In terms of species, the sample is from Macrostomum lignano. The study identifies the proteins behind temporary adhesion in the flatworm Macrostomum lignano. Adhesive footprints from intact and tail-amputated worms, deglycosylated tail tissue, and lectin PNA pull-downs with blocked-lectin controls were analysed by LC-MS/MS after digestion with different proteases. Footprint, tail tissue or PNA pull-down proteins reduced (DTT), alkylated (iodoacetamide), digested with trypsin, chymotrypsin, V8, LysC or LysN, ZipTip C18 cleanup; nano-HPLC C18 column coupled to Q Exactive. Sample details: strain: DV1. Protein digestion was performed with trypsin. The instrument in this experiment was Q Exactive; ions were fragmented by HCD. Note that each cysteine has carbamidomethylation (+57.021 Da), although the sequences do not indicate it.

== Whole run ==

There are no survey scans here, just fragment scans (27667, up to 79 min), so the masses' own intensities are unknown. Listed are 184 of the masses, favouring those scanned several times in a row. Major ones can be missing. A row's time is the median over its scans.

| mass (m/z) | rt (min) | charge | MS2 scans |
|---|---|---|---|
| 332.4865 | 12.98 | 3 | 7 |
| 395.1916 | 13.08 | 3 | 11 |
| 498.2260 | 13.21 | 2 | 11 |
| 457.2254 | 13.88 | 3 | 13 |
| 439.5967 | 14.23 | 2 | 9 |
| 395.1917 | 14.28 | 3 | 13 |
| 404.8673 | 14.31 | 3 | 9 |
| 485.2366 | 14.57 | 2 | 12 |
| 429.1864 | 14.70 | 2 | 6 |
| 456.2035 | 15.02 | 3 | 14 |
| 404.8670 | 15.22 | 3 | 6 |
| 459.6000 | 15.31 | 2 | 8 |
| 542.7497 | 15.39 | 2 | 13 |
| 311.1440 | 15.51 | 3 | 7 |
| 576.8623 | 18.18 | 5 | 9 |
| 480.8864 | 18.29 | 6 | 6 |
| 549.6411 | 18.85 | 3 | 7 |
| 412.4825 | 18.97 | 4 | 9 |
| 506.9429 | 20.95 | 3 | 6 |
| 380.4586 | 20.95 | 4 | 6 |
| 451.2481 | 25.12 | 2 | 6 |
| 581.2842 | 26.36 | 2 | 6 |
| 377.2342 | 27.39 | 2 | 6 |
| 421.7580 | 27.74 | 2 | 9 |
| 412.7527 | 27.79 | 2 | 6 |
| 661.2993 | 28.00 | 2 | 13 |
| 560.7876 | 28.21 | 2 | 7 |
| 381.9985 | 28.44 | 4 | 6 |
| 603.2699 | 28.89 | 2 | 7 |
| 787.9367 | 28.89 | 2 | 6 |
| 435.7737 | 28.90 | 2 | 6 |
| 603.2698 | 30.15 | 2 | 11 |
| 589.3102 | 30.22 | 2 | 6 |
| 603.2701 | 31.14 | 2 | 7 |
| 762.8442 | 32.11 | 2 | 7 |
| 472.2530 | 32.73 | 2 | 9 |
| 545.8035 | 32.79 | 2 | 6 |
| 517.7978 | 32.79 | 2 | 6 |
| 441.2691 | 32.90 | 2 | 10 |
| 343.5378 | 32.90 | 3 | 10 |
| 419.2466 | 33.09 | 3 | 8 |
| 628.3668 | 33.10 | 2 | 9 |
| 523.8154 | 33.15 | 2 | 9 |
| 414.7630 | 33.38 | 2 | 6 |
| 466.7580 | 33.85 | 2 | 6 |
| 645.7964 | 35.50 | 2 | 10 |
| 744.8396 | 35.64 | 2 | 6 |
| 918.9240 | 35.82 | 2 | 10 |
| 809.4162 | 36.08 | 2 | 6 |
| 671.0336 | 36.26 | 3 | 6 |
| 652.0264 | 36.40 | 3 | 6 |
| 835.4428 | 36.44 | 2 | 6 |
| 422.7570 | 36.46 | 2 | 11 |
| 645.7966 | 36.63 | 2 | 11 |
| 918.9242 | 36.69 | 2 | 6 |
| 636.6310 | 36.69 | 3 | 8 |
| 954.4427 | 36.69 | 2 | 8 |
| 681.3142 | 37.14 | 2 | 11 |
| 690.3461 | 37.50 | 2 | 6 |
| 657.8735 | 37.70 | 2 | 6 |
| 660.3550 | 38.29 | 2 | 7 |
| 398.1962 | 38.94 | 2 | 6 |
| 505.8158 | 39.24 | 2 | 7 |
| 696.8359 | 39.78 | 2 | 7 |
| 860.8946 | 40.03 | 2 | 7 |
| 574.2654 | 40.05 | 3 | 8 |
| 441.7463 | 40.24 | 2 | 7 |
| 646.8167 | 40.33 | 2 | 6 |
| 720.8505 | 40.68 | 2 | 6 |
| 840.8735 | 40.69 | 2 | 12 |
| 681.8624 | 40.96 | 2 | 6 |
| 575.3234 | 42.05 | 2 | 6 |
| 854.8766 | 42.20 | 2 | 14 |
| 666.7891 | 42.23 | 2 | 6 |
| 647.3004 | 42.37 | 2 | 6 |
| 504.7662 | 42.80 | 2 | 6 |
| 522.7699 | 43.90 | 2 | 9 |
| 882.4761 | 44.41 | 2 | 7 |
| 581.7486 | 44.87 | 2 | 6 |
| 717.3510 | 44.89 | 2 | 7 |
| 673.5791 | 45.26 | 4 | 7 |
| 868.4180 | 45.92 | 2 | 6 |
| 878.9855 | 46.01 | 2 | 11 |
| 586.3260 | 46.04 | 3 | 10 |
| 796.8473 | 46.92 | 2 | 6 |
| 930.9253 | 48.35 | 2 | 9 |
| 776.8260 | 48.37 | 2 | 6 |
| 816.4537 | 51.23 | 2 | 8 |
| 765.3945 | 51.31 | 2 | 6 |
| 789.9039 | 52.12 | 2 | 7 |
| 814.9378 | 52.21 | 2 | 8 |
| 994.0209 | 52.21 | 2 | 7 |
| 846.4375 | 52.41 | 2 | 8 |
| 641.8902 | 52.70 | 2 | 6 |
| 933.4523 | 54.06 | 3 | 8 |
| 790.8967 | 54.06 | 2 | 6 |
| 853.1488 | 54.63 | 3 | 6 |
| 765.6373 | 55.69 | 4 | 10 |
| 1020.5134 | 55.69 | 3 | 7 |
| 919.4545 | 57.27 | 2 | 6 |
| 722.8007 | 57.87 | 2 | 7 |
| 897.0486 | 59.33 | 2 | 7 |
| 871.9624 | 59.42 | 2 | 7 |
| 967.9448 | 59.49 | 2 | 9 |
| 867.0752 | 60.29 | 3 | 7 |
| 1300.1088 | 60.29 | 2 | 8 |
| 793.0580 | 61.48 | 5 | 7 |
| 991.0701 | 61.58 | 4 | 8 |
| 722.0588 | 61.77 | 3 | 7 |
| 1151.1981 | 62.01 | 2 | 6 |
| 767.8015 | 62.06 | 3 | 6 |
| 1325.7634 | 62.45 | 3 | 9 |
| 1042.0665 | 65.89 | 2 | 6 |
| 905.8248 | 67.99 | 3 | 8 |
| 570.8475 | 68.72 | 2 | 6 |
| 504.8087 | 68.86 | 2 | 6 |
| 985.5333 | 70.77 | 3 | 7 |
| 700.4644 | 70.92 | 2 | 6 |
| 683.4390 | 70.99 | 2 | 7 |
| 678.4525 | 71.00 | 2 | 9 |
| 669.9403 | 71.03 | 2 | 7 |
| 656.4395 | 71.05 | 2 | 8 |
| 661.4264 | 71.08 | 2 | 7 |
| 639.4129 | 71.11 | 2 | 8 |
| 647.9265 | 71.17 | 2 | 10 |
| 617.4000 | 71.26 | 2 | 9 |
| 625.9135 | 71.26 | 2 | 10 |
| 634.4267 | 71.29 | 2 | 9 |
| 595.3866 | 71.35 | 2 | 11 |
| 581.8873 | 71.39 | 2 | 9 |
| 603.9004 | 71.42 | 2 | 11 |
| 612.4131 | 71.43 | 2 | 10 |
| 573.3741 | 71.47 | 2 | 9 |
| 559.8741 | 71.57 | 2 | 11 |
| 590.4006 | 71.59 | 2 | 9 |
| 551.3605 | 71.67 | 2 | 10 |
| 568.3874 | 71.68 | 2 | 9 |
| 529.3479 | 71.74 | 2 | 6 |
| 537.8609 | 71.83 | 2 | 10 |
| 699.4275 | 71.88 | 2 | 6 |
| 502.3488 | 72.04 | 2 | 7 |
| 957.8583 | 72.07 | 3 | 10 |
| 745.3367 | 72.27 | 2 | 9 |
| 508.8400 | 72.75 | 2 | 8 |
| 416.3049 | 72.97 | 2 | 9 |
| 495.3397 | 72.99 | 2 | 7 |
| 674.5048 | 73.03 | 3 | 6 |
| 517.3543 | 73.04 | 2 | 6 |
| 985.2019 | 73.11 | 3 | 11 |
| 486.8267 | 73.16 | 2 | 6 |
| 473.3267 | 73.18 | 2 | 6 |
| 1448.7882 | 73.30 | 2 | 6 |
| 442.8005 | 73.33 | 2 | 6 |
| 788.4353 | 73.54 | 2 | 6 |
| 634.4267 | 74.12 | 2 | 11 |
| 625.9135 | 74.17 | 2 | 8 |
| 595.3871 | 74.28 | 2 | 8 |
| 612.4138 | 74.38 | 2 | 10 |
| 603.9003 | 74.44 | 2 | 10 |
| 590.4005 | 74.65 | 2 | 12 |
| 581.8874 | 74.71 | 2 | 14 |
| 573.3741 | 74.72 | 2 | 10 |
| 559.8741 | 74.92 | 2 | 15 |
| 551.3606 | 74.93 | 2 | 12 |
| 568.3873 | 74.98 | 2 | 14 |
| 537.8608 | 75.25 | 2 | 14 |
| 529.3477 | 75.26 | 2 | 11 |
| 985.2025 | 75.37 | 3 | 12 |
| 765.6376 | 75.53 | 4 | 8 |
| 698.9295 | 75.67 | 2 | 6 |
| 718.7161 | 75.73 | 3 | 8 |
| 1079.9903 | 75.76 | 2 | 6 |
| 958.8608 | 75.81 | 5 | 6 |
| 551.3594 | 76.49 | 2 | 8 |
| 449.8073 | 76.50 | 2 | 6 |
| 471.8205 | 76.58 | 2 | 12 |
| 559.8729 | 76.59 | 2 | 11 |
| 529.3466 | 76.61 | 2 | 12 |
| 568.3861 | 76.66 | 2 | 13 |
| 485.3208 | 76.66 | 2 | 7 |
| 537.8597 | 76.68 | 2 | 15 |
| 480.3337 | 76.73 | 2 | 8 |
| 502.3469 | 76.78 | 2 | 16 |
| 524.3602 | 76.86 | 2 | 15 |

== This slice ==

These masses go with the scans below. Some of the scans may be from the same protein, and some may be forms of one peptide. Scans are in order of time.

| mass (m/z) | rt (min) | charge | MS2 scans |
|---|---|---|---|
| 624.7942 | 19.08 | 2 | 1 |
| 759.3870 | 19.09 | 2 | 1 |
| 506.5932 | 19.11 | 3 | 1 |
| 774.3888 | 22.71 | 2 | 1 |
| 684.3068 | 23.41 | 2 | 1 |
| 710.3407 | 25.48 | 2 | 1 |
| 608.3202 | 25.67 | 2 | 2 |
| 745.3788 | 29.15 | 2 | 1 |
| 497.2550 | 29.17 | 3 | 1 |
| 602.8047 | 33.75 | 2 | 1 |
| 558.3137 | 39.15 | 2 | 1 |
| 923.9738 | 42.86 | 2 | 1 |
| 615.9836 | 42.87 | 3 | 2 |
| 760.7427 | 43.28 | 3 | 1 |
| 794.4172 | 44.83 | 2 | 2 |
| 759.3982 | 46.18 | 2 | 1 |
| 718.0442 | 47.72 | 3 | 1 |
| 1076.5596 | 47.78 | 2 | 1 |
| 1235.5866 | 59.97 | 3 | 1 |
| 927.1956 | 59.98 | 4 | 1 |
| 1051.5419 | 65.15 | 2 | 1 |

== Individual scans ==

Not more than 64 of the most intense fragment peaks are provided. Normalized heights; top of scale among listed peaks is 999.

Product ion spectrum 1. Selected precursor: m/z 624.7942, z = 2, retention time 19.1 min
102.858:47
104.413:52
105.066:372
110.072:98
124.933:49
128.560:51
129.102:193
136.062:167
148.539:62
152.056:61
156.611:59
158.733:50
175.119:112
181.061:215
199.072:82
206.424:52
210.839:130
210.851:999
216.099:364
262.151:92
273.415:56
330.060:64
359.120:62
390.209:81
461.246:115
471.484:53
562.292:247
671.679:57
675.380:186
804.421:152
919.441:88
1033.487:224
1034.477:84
Annotated peaks: 216.099 = b_2, 562.292 = y_5, 1033.487 = y_9, 675.380 = y_6, 804.421 = y_7, 461.246 = y_4, 175.119 = y_1, 262.151 = y_2, 919.441 = y_8, 199.072 = b_2-NH3, 390.209 = y_3, 359.120 = int NDE
Sequence: SQNDELTAQSR (confidence 99%)
Source protein: Uncharacterized protein (BOX15_Mlig010720g2, A0A267EM05)

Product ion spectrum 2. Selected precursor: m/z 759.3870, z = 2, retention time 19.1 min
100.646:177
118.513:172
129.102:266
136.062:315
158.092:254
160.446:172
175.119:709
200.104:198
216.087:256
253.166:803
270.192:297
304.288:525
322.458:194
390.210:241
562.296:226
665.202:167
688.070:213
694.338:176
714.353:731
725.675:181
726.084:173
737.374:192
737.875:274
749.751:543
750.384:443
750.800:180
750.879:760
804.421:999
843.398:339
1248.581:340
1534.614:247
Compared with scan 1, the neutral mass is about 269.19 Da heavier. The peaks in common include scan 1's y_1, y_3, y_5 and y_7.
Annotated peaks: 804.421 = y_7, 253.166 = b_2-NH3, 750.879 = precursor-NH3++, 714.353 = b_6, 175.119 = y_1, 750.384 = precursor-H2O++, 1248.581 = y_11, 843.398 = b_7, 270.192 = b_2, 158.092 = y_1-NH3, 390.210 = y_3, 562.296 = y_5, 200.104 = int AQ, 694.338 = y_12-NH3++
Sequence: LRSQNDELTAQSR (confidence 99%)
Source protein: Uncharacterized protein (BOX15_Mlig010720g2, A0A267EM05)

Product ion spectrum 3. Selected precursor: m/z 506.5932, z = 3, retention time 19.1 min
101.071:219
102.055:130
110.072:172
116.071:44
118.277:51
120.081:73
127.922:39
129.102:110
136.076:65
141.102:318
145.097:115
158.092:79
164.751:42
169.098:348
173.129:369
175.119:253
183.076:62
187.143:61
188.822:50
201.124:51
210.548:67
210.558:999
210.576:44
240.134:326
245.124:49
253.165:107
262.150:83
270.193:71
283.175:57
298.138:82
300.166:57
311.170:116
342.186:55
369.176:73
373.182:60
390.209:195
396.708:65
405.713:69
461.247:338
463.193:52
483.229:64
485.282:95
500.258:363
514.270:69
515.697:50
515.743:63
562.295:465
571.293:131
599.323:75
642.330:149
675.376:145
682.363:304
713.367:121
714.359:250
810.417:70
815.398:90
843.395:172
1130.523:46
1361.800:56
The same neutral mass as scan 2, at another charge and at about the same time. The peaks in common include that scan's b_2, b_6, b_7, y_1, y_3 and y_5.
Annotated peaks: 562.295 = y_5, 461.247 = y_4, 175.119 = y_1, 714.359 = b_6, 101.071 = immonium Q, 390.209 = y_3, 843.395 = b_7, 675.376 = y_6, 102.055 = immonium E, 253.165 = b_2-NH3, 485.282 = b_4, 815.398 = a_7, 262.150 = y_2, 158.092 = y_1-NH3, 599.323 = b_5, 270.193 = b_2, 373.182 = y_3-NH3, 300.166 = b_5++, 245.124 = y_2-NH3
Sequence: LRSQNDELTAQSR (confidence 99%)
Source protein: Uncharacterized protein (BOX15_Mlig010720g2, A0A267EM05)

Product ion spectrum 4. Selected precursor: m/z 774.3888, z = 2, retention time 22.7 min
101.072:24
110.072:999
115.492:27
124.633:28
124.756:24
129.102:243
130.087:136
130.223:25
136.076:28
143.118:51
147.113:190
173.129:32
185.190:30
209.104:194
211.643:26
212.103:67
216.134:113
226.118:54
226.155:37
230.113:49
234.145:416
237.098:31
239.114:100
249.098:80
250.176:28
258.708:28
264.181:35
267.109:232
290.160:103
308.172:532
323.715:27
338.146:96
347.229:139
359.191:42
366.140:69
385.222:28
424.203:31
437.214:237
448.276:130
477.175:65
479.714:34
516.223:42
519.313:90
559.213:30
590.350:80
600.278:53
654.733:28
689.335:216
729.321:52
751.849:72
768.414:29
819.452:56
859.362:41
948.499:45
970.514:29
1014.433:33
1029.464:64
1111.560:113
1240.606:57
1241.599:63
Annotated peaks: 110.072 = immonium H, 308.172 = b_3, 234.145 = y_2, 129.102 = y_1-H2O, 437.214 = b_4, 267.109 = int HE, 689.335 = y_12++, 209.104 = int AH, 147.113 = y_1, 347.229 = y_3, 130.087 = y_1-NH3, 448.276 = y_4, 1111.560 = y_10, 216.134 = y_2-H2O, 290.160 = b_3-H2O, 239.114 = int HE-CO, 338.146 = int AHE, 519.313 = y_5, 590.350 = y_6, 249.098 = int HE-H2O, 212.103 = int TQ-H2O, 1029.464 = b_9, 1241.599 = y_11 isotope, 1240.606 = y_11, 819.452 = y_8, 600.278 = b_5, 729.321 = b_6, 143.118 = a_2, 230.113 = int TQ, 948.499 = y_9, 479.714 = b_8++, 559.213 = int HEYE, 136.076 = immonium Y, 101.072 = immonium Q
Sequence: VAHEYETQAATLSK (confidence 99%)
Source protein: Uncharacterized protein (BOX15_Mlig010720g2, A0A267EM05)

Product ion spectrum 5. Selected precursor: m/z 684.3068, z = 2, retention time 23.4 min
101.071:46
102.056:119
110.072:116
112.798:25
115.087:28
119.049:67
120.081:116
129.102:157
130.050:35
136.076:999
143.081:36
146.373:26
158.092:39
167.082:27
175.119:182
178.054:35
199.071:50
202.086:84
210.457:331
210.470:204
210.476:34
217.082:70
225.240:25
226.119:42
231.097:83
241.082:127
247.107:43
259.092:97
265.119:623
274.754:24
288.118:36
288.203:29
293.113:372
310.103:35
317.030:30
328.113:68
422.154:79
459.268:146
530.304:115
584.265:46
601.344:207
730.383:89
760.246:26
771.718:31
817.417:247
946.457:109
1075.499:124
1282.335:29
Annotated peaks: 136.076 = immonium Y, 265.119 = a_2, 293.113 = b_2, 817.417 = y_8, 601.344 = y_6, 175.119 = y_1, 459.268 = y_4, 241.082 = int EE-H2O, 1075.499 = y_10, 102.056 = immonium E, 530.304 = y_5, 946.457 = y_9, 259.092 = int EE, 730.383 = y_7, 231.097 = int EE-CO, 422.154 = b_3, 217.082 = int ES, 199.071 = int ES-H2O, 158.092 = y_1-NH3, 288.118 = int SEA, 143.081 = int AA, 288.203 = y_2, 115.087 = int AA-CO
Sequence: YEEESEAAGNLR (confidence 99%)
Source protein: Uncharacterized protein (BOX15_Mlig010720g2, A0A267EM05)

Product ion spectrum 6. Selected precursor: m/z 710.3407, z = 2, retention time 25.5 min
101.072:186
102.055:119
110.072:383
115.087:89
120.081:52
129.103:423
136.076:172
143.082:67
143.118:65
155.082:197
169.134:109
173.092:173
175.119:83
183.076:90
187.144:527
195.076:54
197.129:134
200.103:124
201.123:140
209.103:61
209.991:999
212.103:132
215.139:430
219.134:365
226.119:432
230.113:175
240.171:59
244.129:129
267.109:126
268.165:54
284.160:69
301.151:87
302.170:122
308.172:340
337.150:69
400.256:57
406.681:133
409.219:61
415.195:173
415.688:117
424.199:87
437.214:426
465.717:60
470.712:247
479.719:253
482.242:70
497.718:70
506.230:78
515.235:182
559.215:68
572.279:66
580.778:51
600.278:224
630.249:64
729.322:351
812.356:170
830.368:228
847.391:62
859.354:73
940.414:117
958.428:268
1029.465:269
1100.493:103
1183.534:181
Relative to scan 4, the neutral mass is about 128.10 Da lighter. Recurring here: scan 4's b_3, b_4, b_5, b_6, b_8++ and b_9. Shifted by that mass: scan 4's y_3 to 219.134 (y_2 here).
Annotated peaks: 187.144 = int TL-CO, 226.119 = int AAT-H2O, 215.139 = int TL, 437.214 = b_4, 110.072 = immonium H, 219.134 = y_2, 729.322 = b_6, 308.172 = b_3, 1029.465 = b_9, 958.428 = b_8, 479.719 = b_8++, 470.712 = b_8-H2O++, 830.368 = b_7, 600.278 = b_5, 155.082 = int AT-H2O, 101.072 = immonium Q, 515.235 = b_9++, 1183.534 = b_11-H2O, 230.113 = int TQ, 173.092 = int AT, 136.076 = immonium Y, 812.356 = b_7-H2O, 201.123 = y_2-H2O, 197.129 = int TL-H2O, 406.681 = b_7-H2O++, 212.103 = int TQ-H2O, 244.129 = int AAT, 267.109 = int HE, 200.103 = int QA, 302.170 = y_3-H2O, 102.055 = immonium E, 940.414 = b_8-H2O, 415.688 = b_7++, 1100.493 = b_10, 115.087 = int AA-CO, 301.151 = int TQA, 506.230 = b_9-H2O++, 559.215 = int HEYE, 143.082 = int AA, 143.118 = a_2, 409.219 = a_4, 209.103 = int AH
Sequence: VAHEYETQAATLS (confidence 99%)
Source protein: Uncharacterized protein (BOX15_Mlig010720g2, A0A267EM05)

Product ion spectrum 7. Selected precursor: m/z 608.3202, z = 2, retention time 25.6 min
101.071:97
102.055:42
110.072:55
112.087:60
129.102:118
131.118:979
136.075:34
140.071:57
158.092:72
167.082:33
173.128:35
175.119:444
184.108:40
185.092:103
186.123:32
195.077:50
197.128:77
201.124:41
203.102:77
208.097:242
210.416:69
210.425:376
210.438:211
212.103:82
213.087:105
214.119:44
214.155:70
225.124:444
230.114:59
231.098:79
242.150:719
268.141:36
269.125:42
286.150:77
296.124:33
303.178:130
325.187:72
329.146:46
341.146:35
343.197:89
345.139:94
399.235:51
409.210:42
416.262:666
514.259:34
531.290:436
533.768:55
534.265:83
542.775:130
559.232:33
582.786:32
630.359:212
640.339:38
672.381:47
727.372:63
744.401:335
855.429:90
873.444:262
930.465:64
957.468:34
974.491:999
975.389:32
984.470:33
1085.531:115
Annotated peaks: 974.491 = y_8, 242.150 = b_2, 416.262 = y_3, 175.119 = y_1, 225.124 = b_2-NH3, 531.290 = y_4, 744.401 = y_6, 873.444 = y_7, 630.359 = y_5, 303.178 = y_2, 542.775 = y_9-H2O++, 1085.531 = y_9-NH3, 213.087 = int TE-H2O, 101.071 = immonium Q, 345.139 = int TEN, 855.429 = y_7-H2O, 343.197 = b_3, 212.103 = int QT-H2O, 231.098 = int TE, 203.102 = int TE-CO, 286.150 = y_2-NH3, 325.187 = b_3-H2O, 158.092 = y_1-NH3, 214.155 = a_2, 727.372 = y_6-NH3, 112.087 = immonium R-NH3, 230.114 = int QT, 399.235 = y_3-NH3, 329.146 = int NVD, 214.119 = int NV, 102.055 = immonium E, 514.259 = y_4-NH3, 957.468 = y_8-NH3, 186.123 = int NV-CO
Sequence: LQTENVDLQR (confidence 99%)
Source protein: Uncharacterized protein (BOX15_Mlig010720g2, A0A267EM05)

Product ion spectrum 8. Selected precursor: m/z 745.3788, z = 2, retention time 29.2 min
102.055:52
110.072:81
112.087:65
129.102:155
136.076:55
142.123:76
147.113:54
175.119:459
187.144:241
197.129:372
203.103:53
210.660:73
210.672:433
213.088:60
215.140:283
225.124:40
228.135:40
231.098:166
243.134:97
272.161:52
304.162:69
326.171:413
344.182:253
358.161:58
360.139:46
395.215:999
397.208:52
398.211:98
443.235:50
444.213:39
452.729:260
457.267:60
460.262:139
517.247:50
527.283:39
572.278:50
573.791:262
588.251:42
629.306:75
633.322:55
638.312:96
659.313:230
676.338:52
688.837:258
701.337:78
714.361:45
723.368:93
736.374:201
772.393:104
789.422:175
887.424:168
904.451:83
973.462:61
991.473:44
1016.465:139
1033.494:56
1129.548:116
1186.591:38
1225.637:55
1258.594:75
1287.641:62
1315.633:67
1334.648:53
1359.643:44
Annotated peaks: 395.215 = y_6++, 175.119 = y_1, 326.171 = b_3-H2O, 197.129 = b_2-H2O, 215.140 = b_2, 573.791 = y_9++, 452.729 = y_7++, 688.837 = y_11++, 344.182 = b_3, 187.144 = a_2, 659.313 = y_5-NH3, 736.374 = precursor-H2O++, 789.422 = y_6, 887.424 = y_7-NH3, 231.098 = int TE, 1016.465 = y_8-NH3, 460.262 = y_3, 1129.548 = y_9-NH3, 772.393 = y_6-NH3, 243.134 = int EL, 638.312 = y_10++, 904.451 = y_7, 701.337 = b_6, 629.306 = y_10-H2O++, 1258.594 = y_10-NH3, 304.162 = y_2, 1315.633 = b_11, 112.087 = immonium R-NH3, 1287.641 = a_11, 213.088 = int TE-H2O, 457.267 = b_4, 358.161 = int LED, 1033.494 = y_8, 203.103 = int TE-CO, 676.338 = y_5, 102.055 = immonium E, 572.278 = y_4-NH3, 517.247 = y_8++, 443.235 = y_3-NH3, 1359.643 = y_11-NH3, 225.124 = int EL-H2O, 444.213 = y_7-NH3++, 1186.591 = b_10
Sequence: ITELEDISERER (confidence 99%)
Source protein: Uncharacterized protein (BOX15_Mlig010720g2, A0A267EM05)

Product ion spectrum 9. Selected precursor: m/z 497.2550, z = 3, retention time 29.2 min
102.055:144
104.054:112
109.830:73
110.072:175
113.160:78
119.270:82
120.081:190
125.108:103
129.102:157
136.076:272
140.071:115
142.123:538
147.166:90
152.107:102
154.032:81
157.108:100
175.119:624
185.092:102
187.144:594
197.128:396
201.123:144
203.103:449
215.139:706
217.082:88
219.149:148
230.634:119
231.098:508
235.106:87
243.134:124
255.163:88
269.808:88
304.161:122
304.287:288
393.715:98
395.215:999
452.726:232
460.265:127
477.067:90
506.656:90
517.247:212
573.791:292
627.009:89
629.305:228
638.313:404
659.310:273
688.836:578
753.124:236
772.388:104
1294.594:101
The same neutral mass as scan 8, at another charge and at about the same time. Recurring here: scan 8's y_2, y_3, y_6++, y_7++, y_8++, y_9++, y_10++ and y_11++.
Annotated peaks: 395.215 = y_6++, 215.139 = b_2, 175.119 = y_1, 187.144 = a_2, 688.836 = y_11++, 231.098 = int TE, 203.103 = int TE-CO, 638.313 = y_10++, 197.128 = b_2-H2O, 573.791 = y_9++, 659.310 = y_5-NH3, 452.726 = y_7++, 629.305 = y_10-H2O++, 517.247 = y_8++, 102.055 = immonium E, 201.123 = int IS, 460.265 = y_3, 243.134 = int EL, 304.161 = y_2, 230.634 = y_3++, 772.388 = y_6-NH3, 157.108 = y_1-H2O, 217.082 = int SE
Sequence: ITELEDISERER (confidence 99%)
Source protein: Uncharacterized protein (BOX15_Mlig010720g2, A0A267EM05)

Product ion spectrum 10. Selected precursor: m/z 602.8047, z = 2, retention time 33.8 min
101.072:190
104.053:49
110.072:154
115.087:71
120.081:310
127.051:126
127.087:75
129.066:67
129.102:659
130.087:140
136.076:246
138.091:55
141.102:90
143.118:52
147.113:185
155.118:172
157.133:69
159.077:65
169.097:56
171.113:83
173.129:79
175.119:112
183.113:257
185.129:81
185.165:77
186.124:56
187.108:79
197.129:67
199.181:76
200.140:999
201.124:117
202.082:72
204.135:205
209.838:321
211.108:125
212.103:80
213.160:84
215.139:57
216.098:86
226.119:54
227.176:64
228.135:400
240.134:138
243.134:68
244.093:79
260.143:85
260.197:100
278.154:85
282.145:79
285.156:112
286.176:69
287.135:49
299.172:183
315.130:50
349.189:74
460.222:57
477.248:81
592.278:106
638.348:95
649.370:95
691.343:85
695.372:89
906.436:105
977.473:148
Annotated peaks: 200.140 = a_2, 129.102 = y_1-H2O, 228.135 = b_2, 101.072 = immonium Q, 147.113 = y_1, 299.172 = b_3, 977.473 = y_9, 130.087 = y_1-NH3, 211.108 = b_2-NH3, 592.278 = y_5, 906.436 = y_8, 278.154 = y_2, 260.143 = y_2-H2O, 691.343 = y_6, 477.248 = y_4, 282.145 = b_3-NH3, 349.189 = y_3, 460.222 = y_4-NH3, 315.130 = int DQA, 104.053 = immonium M, 287.135 = int ASQ
Sequence: NLASQVDQAMK (confidence 99%)
Source protein: Uncharacterized protein (BOX15_Mlig010720g2, A0A267EM05)

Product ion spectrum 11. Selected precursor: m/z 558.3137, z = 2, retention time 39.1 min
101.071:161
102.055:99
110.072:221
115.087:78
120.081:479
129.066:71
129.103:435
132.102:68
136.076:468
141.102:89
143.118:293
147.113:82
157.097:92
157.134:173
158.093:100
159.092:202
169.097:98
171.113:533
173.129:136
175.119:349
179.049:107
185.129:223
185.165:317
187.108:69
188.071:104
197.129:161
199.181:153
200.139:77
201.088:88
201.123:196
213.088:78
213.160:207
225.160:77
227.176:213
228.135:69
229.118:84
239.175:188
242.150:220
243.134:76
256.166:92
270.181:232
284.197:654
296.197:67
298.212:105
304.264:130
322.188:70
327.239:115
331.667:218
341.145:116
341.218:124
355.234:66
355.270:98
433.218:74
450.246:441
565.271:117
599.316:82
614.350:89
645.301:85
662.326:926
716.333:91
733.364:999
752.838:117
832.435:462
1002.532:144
Annotated peaks: 733.364 = y_6, 662.326 = y_5, 284.197 = b_3, 171.113 = b_2, 120.081 = immonium F, 832.435 = y_7, 450.246 = y_3, 175.119 = y_1, 185.165 = int LV-CO, 143.118 = a_2, 270.181 = int GLV, 331.667 = y_5++, 213.160 = int LV, 101.071 = immonium Q, 1002.532 = y_9, 341.218 = int GLVA, 565.271 = y_4, 341.145 = int PDQ, 158.093 = y_1-NH3, 169.097 = int AP, 716.333 = y_6-NH3, 141.102 = int AP-CO, 645.301 = y_5-NH3, 213.088 = int PD, 433.218 = y_3-NH3, 322.188 = y_2
Sequence: LGLVAPDQFR (confidence 99%)
Source protein: Uncharacterized protein (BOX15_Mlig003284g4, A0A267EY54)

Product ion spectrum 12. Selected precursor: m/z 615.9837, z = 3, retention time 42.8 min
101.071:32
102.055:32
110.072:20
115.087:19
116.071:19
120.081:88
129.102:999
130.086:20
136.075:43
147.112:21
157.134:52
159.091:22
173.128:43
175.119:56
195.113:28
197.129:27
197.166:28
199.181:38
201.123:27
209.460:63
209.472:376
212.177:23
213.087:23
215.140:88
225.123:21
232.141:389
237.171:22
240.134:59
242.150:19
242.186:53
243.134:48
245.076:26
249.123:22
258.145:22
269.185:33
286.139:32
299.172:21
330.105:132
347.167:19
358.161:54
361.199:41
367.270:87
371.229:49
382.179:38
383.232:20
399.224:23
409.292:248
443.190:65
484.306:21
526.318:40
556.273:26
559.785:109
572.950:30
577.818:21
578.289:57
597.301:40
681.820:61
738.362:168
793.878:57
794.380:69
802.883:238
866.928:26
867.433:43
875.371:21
Annotated peaks: 232.141 = y_2, 802.883 = y_13++, 738.362 = y_12++, 559.785 = y_9++, 794.380 = y_13-H2O++ isotope, 681.820 = y_11++, 793.878 = y_13-H2O++, 578.289 = y_14+++, 175.119 = y_1, 358.161 = int LED, 242.186 = b_2, 371.229 = b_3, 243.134 = y_4-H2O++, 867.433 = y_14++ isotope, 382.179 = y_6++, 102.055 = immonium E, 866.928 = y_14++, 875.371 = y_7-NH3, 347.167 = y_3
Sequence: IKELEDLLEMERDGR (confidence 99%)
Source protein: Uncharacterized protein (BOX15_Mlig010720g2, A0A267EM05)

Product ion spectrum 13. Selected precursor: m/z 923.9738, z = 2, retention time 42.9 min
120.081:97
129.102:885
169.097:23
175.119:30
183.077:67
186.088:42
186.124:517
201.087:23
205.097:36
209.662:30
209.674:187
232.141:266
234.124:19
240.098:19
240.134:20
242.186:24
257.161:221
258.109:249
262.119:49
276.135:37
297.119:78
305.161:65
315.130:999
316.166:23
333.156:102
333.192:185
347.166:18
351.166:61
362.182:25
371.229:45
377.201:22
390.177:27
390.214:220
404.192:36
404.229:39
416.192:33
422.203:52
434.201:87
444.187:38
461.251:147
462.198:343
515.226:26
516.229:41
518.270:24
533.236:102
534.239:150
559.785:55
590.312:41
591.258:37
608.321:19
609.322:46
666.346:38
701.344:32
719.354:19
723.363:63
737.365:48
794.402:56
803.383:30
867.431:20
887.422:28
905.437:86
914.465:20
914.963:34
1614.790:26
Annotated peaks: 232.141 = y_2, 559.785 = y_9++, 371.229 = b_3, 914.963 = precursor-NH3++, 175.119 = y_1, 1614.790 = b_13, 242.186 = b_2, 914.465 = precursor-H2O++, 347.166 = y_3
Sequence: IKELEDLLEMERDGR isolated at M+1 (confidence 75%)
Source protein: Uncharacterized protein (BOX15_Mlig010720g2, A0A267EM05), if the peptide is right

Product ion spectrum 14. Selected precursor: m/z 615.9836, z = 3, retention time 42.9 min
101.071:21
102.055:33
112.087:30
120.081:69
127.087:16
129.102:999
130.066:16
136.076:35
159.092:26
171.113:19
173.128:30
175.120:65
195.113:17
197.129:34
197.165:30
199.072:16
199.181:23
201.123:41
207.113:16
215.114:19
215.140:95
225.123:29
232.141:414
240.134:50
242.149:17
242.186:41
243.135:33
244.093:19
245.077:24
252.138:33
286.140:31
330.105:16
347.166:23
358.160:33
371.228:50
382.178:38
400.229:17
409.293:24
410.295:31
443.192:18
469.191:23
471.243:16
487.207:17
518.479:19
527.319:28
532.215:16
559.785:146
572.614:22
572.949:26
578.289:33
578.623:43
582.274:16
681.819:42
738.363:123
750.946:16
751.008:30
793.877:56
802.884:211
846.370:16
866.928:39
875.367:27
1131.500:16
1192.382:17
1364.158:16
Same precursor as scan 12 and at about the same time. Recurring here: scan 12's y_3, y_6++, y_9++, y_11++, y_12++, y_13++, y_14++ and y_14+++.
Annotated peaks: 232.141 = y_2, 802.884 = y_13++, 559.785 = y_9++, 738.363 = y_12++, 175.120 = y_1, 793.877 = y_13-H2O++, 371.228 = b_3, 578.623 = y_14+++ isotope, 681.819 = y_11++, 242.186 = b_2, 866.928 = y_14++, 382.178 = y_6++, 243.135 = y_4-H2O++, 252.138 = y_4++, 578.289 = y_14+++, 102.055 = immonium E, 358.160 = int LED, 112.087 = immonium R-NH3, 875.367 = y_7-NH3, 347.166 = y_3, 215.114 = y_2-NH3, 471.243 = int LEDL, 532.215 = int MERD
Sequence: IKELEDLLEMERDGR (confidence 99%)
Source protein: Uncharacterized protein (BOX15_Mlig010720g2, A0A267EM05)

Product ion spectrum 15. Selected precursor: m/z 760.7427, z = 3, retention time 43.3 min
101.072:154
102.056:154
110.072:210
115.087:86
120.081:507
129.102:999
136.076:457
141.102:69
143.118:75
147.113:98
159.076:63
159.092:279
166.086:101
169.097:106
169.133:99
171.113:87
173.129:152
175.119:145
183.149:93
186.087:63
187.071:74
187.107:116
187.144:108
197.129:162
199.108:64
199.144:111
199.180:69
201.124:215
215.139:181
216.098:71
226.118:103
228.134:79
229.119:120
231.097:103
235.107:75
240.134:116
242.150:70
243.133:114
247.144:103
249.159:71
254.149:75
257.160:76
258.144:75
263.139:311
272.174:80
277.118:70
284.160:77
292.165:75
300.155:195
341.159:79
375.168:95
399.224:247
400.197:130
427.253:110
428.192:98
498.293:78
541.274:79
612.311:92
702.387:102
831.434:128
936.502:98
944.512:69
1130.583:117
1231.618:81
Annotated peaks: 129.102 = y_1-H2O, 136.076 = immonium Y, 101.072 = immonium Q, 102.056 = immonium E, 831.434 = y_7, 1130.583 = y_10, 702.387 = y_6, 936.502 = b_8, 147.113 = y_1, 1231.618 = y_11, 257.160 = y_2-H2O, 292.165 = b_2, 258.144 = y_2-NH3, 944.512 = y_8
Sequence: KYTVTITELTGELENANKQK (confidence 90%)
Source protein: Uncharacterized protein (BOX15_Mlig010720g2, A0A267EM05)

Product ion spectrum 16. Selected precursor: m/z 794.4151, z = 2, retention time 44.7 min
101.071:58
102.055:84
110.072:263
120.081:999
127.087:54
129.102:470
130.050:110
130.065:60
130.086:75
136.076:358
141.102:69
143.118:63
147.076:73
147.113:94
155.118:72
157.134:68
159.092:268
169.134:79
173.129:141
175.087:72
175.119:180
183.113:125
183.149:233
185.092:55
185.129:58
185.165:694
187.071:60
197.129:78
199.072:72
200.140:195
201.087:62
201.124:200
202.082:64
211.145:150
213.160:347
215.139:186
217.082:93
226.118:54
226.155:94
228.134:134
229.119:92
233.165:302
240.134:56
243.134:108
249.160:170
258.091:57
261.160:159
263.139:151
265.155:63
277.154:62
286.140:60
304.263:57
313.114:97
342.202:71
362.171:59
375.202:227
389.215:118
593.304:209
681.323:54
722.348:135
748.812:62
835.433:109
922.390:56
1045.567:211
Annotated peaks: 120.081 = immonium F, 185.165 = a_2, 129.102 = y_1-H2O, 213.160 = b_2, 1045.567 = y_10, 593.304 = y_6, 201.124 = y_2-NH3, 200.140 = y_2-H2O, 722.348 = y_7, 389.215 = y_4, 835.433 = y_8, 147.113 = y_1, 102.055 = immonium E, 130.086 = y_1-NH3, 342.202 = b_3
Sequence: IVESNPLLEGFGNAK (confidence 90%)
Source protein: Uncharacterized protein (BOX15_Mlig003284g4, A0A267EY54)

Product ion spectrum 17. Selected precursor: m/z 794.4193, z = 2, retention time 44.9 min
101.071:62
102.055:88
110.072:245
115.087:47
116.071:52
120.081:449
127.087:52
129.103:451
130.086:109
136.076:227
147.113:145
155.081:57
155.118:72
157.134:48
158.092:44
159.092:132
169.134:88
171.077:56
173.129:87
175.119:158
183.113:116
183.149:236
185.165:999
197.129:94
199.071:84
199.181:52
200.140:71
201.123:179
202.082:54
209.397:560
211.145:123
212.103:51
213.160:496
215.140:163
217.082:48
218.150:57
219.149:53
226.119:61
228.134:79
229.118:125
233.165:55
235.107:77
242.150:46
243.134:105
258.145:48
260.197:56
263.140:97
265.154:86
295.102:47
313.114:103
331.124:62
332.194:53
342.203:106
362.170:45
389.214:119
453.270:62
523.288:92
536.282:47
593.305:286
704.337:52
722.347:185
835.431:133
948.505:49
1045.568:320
Same precursor as scan 16 and at about the same time. Shared peaks include that scan's b_2, b_3, y_1, y_4, y_6, y_7, y_8 and y_10.
Annotated peaks: 185.165 = a_2, 213.160 = b_2, 129.103 = y_1-H2O, 120.081 = immonium F, 1045.568 = y_10, 593.305 = y_6, 183.149 = int PL-CO, 722.347 = y_7, 201.123 = y_2-NH3, 215.140 = int LE-CO, 147.113 = y_1, 835.431 = y_8, 229.118 = int VE, 211.145 = int PL, 389.214 = y_4, 130.086 = y_1-NH3, 342.203 = b_3, 243.134 = int LE, 313.114 = int ESN-H2O, 523.288 = y_10++, 102.055 = immonium E, 199.071 = int ES-H2O, 200.140 = y_2-H2O, 453.270 = int PLLE, 331.124 = int ESN, 218.150 = y_2, 202.082 = int SN, 332.194 = y_3, 704.337 = y_7-H2O, 212.103 = int NP, 217.082 = int ES, 536.282 = y_5
Sequence: IVESNPLLEGFGNAK (confidence 99%)
Source protein: Uncharacterized protein (BOX15_Mlig003284g4, A0A267EY54)

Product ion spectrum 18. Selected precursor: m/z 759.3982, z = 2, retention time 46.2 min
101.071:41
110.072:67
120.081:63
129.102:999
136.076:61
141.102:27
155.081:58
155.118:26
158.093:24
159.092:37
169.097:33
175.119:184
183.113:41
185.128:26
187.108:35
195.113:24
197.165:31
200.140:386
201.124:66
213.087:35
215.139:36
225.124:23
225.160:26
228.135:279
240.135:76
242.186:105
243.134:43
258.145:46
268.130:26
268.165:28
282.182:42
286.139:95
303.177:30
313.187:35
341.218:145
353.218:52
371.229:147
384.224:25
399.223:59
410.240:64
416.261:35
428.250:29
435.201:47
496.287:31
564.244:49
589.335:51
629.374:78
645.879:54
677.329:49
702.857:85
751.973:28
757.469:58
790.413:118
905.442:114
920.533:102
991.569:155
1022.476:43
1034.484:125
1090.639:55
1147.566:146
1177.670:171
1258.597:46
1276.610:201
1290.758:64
Relative to scan 14, this peptide measures about 328.15 Da lighter. The peaks in common include scan 14's b_2, b_3 and y_1. Moved by the same mass, divided by the ion's charge: scan 14's y_14++ to 702.857 (y_11++ here).
Annotated peaks: 1276.610 = y_10, 175.119 = y_1, 371.229 = b_3, 1147.566 = y_9, 1034.484 = y_8, 790.413 = y_6, 905.442 = y_7, 242.186 = b_2, 702.857 = y_11++, 353.218 = b_3-H2O, 564.244 = y_4, 677.329 = y_5, 435.201 = y_3, 1258.597 = y_10-H2O, 225.160 = b_2-NH3, 158.093 = y_1-NH3
Sequence: IKELEDLLEMER (confidence 99%)
Source protein: Uncharacterized protein (BOX15_Mlig010720g2, A0A267EM05)

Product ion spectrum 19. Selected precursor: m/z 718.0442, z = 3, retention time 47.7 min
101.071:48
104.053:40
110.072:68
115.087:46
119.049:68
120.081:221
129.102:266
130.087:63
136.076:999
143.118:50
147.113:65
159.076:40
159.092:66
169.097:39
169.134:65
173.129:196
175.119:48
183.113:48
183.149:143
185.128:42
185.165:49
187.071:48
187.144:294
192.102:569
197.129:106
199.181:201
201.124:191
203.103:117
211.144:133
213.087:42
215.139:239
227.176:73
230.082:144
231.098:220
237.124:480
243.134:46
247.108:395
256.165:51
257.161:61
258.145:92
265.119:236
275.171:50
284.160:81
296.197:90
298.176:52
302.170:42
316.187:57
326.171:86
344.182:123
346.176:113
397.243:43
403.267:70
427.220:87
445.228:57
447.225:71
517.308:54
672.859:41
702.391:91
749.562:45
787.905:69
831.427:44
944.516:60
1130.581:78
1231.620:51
Compared with scan 15, this peptide measures about 128.10 Da lighter. The peaks in common include that scan's y_1, y_6, y_7, y_8, y_10 and y_11.
Annotated peaks: 136.076 = immonium Y, 237.124 = a_2, 247.108 = b_2-H2O, 129.102 = y_1-H2O, 265.119 = b_2, 344.182 = int ITE, 346.176 = b_3-H2O, 258.145 = y_2-NH3, 702.391 = y_6, 326.171 = int ITE-H2O, 284.160 = int TVT-H2O, 1130.581 = y_10, 447.225 = b_4-H2O, 403.267 = y_3, 787.905 = y_14++, 147.113 = y_1, 130.087 = y_1-NH3, 257.161 = y_2-H2O, 944.516 = y_8, 445.228 = int TITE, 316.187 = int TIT, 517.308 = y_4, 298.176 = int TIT-H2O, 1231.620 = y_11, 275.171 = y_2, 101.071 = immonium Q, 831.427 = y_7, 302.170 = int TVT, 672.859 = y_12++
Sequence: YTVTITELTGELENANKQK (confidence 99%)
Source protein: Uncharacterized protein (BOX15_Mlig010720g2, A0A267EM05)

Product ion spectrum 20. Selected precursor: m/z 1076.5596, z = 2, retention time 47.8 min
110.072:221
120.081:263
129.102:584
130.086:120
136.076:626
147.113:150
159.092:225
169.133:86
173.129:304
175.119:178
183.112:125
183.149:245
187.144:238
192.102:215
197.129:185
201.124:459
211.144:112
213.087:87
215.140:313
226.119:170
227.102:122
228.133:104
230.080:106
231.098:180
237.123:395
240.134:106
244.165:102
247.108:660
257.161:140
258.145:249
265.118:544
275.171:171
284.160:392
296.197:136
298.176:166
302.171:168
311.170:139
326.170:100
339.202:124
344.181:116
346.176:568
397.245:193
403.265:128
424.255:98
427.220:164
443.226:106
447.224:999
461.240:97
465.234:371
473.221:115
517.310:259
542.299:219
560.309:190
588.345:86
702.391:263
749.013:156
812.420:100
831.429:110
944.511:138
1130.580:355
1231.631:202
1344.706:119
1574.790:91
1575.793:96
Same neutral mass as scan 19, at another charge and at about the same time. Recurring here: that scan's y_2, y_3, y_4, y_6, y_7, y_8, y_10 and y_11.
Annotated peaks: 447.224 = b_4-H2O, 247.108 = b_2-H2O, 136.076 = immonium Y, 129.102 = y_1-H2O, 346.176 = b_3-H2O, 265.118 = b_2, 201.124 = int TV, 237.123 = a_2, 284.160 = int TVT-H2O, 465.234 = b_4, 1130.580 = y_10, 215.140 = int TI, 173.129 = int TV-CO, 702.391 = y_6, 517.310 = y_4, 258.145 = y_2-NH3, 187.144 = int TI-CO, 1231.631 = y_11, 560.309 = b_5-H2O, 197.129 = int TI-H2O, 231.098 = int TE, 275.171 = y_2, 302.171 = int TVT, 147.113 = y_1, 257.161 = y_2-H2O, 944.511 = y_8, 403.265 = y_3, 183.112 = int TV-H2O, 130.086 = y_1-NH3, 1344.706 = y_12, 344.181 = int ITE, 831.429 = y_7, 326.170 = int ITE-H2O, 1575.793 = y_14 isotope, 1574.790 = y_14, 213.087 = int TE-H2O, 588.345 = y_5
Sequence: YTVTITELTGELENANKQK (confidence 99%)
Source protein: Uncharacterized protein (BOX15_Mlig010720g2, A0A267EM05)

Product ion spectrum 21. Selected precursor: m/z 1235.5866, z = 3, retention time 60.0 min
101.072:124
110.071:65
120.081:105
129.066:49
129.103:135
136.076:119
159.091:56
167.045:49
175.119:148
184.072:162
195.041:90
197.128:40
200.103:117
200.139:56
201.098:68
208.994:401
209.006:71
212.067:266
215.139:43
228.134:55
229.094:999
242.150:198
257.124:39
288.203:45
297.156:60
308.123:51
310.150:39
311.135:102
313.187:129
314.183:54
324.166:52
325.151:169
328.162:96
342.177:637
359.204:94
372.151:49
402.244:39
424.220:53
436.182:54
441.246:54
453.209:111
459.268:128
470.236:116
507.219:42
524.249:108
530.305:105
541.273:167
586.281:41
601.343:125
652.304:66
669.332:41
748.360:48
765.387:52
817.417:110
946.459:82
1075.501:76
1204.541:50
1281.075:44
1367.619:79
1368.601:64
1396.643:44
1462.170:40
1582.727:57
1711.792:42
Relative to scan 5, this peptide measures about 2337.14 Da heavier. Shared peaks include scan 5's y_1, y_2, y_4, y_5, y_6, y_8, y_9 and y_10.
Annotated peaks: 229.094 = b_2, 342.177 = b_3, 212.067 = b_2-NH3, 242.150 = int LQ, 325.151 = b_3-NH3, 541.273 = b_5, 175.119 = y_1, 313.187 = int LQA, 459.268 = y_4, 601.343 = y_6, 101.072 = immonium Q, 136.076 = immonium Y, 200.103 = int QA, 470.236 = b_4, 453.209 = b_4-NH3, 817.417 = y_8, 524.249 = b_5-NH3, 530.305 = y_5, 328.162 = int QAQ, 946.459 = y_9, 1367.619 = y_12, 1075.501 = y_10, 201.098 = a_2, 652.304 = b_6-NH3, 1582.727 = y_14, 200.139 = int NL-CO, 228.134 = int NL, 441.246 = int LQAQ, 314.183 = a_3, 765.387 = b_7-NH3, 324.166 = b_3-H2O, 1204.541 = y_11, 129.066 = int AG, 372.151 = int QQD, 748.360 = y_13++, 288.203 = y_2, 1281.075 = y_22-NH3++, 1396.643 = y_24++, 215.139 = int TL, 669.332 = b_6, 197.128 = int TL-H2O, 1462.170 = y_25++, 257.124 = int QQ, 402.244 = y_3
Sequence: NNLQAQLMTLQQDYYAVQSKYEEESEAAGNLR (confidence 99%)
Source protein: Uncharacterized protein (BOX15_Mlig010720g2, A0A267EM05)

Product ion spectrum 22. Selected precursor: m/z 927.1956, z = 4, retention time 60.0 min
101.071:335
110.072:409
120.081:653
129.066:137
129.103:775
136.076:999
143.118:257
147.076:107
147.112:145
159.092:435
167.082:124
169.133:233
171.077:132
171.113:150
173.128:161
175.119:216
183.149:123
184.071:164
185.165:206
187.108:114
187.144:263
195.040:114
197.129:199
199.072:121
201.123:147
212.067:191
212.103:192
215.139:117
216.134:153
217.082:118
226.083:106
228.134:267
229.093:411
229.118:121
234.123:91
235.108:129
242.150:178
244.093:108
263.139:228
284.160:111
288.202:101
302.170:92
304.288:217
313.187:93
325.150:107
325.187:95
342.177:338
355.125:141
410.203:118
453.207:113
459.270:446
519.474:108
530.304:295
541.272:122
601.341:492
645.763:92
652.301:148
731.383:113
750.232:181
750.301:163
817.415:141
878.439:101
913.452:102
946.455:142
Annotated peaks: 136.076 = immonium Y, 601.341 = y_6, 459.270 = y_4, 229.093 = b_2, 342.177 = b_3, 101.071 = immonium Q, 530.304 = y_5, 175.119 = y_1, 212.067 = b_2-NH3, 652.301 = b_6-NH3, 946.455 = y_9, 817.415 = y_8, 541.272 = b_5, 453.207 = b_4-NH3, 325.150 = b_3-NH3, 913.452 = b_8, 288.202 = y_2, 313.187 = int LQA
Sequence: NNLQAQLMTLQQDYYAVQSKYEEESEAAGNLR isolated at M+1 (confidence 90%)
Source protein: Uncharacterized protein (BOX15_Mlig010720g2, A0A267EM05)

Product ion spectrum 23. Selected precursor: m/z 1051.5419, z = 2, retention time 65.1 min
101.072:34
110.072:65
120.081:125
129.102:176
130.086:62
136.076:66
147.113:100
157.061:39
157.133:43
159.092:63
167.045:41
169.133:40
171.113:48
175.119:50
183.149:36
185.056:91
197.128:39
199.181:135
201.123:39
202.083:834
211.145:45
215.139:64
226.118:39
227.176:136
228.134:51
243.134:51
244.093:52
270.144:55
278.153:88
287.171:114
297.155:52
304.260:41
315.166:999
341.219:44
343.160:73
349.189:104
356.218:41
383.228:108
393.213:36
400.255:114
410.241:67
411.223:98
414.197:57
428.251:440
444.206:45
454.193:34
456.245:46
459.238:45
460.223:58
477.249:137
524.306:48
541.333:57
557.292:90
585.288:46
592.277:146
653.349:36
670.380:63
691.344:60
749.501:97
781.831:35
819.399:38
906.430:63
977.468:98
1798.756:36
Relative to scan 10, the neutral mass is about 897.47 Da heavier. The peaks in common include that scan's y_1, y_2, y_3, y_4, y_5, y_6, y_8 and y_9.
Annotated peaks: 315.166 = b_3, 202.083 = b_2, 428.251 = b_4, 129.102 = y_1-H2O, 592.277 = y_5, 477.249 = y_4, 227.176 = int LL, 199.181 = int LL-CO, 287.171 = a_3, 400.255 = a_4, 349.189 = y_3, 147.113 = y_1, 977.468 = y_9, 411.223 = b_4-NH3, 185.056 = b_2-NH3, 278.153 = y_2, 343.160 = int IDN, 410.241 = b_4-H2O, 215.139 = int IE-CO, 906.430 = y_8, 670.380 = b_6, 130.086 = y_1-NH3, 691.344 = y_6, 460.223 = y_4-NH3, 541.333 = b_5, 414.197 = int DNLA, 244.093 = int DQ, 297.155 = b_3-H2O, 243.134 = int IE, 228.134 = int NL, 524.306 = b_5-NH3, 456.245 = int IDNL, 459.238 = y_4-H2O, 341.219 = int NLL, 356.218 = int LIE, 819.399 = y_7, 653.349 = b_6-NH3, 101.072 = immonium Q
Sequence: SNLLIEIDNLASQVDQAMK (confidence 99%)
Source protein: Uncharacterized protein (BOX15_Mlig010720g2, A0A267EM05)

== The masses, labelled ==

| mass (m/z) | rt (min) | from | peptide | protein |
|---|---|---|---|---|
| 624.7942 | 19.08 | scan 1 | SQNDELTAQSR | Uncharacterized protein (A0A267EM05) |
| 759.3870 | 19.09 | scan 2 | LRSQNDELTAQSR | Uncharacterized protein (A0A267EM05) |
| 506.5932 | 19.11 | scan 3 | LRSQNDELTAQSR | Uncharacterized protein (A0A267EM05) |
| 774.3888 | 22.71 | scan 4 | VAHEYETQAATLSK | Uncharacterized protein (A0A267EM05) |
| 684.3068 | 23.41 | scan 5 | YEEESEAAGNLR | Uncharacterized protein (A0A267EM05) |
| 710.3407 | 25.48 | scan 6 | VAHEYETQAATLS | Uncharacterized protein (A0A267EM05) |
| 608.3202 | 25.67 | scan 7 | LQTENVDLQR | Uncharacterized protein (A0A267EM05) |
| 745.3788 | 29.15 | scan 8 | ITELEDISERER | Uncharacterized protein (A0A267EM05) |
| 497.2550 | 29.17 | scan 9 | ITELEDISERER | Uncharacterized protein (A0A267EM05) |
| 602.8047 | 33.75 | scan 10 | NLASQVDQAMK | Uncharacterized protein (A0A267EM05) |
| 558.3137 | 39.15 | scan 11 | LGLVAPDQFR | Uncharacterized protein (A0A267EY54) |
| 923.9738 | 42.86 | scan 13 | IKELEDLLEMERDGR isolated at M+1 (uncertain) | Uncharacterized protein (A0A267EM05), if the peptide is right |
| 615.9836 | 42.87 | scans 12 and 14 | IKELEDLLEMERDGR | Uncharacterized protein (A0A267EM05) |
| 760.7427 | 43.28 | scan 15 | KYTVTITELTGELENANKQK | Uncharacterized protein (A0A267EM05) |
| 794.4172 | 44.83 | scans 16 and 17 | IVESNPLLEGFGNAK | Uncharacterized protein (A0A267EY54) |
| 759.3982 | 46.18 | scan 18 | IKELEDLLEMER | Uncharacterized protein (A0A267EM05) |
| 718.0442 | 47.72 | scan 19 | YTVTITELTGELENANKQK | Uncharacterized protein (A0A267EM05) |
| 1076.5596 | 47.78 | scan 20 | YTVTITELTGELENANKQK | Uncharacterized protein (A0A267EM05) |
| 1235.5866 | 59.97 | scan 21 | NNLQAQLMTLQQDYYAVQSKYEEESEAAGNLR | Uncharacterized protein (A0A267EM05) |
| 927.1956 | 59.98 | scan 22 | NNLQAQLMTLQQDYYAVQSKYEEESEAAGNLR isolated at M+1 | Uncharacterized protein (A0A267EM05) |
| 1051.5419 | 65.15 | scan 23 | SNLLIEIDNLASQVDQAMK | Uncharacterized protein (A0A267EM05) |

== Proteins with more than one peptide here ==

- Scans 1, 2, 3, 4, 5, 6, 7, 8, 9, 10, 12, 14, 15, 18, 19, 20, 21, 22 and 23: 14 peptides of Uncharacterized protein (BOX15_Mlig010720g2, A0A267EM05). These scans cover residues 58-72, 138-157, 165-183, 202-214, 223-246, 270-301 and 340-351 of its 894 residues. Scan 13 may belong here too.
- Scans 11, 16 and 17: 2 peptides of Uncharacterized protein (BOX15_Mlig003284g4, A0A267EY54). These scans cover residues 204-218 and 285-294 of its 1308 residues.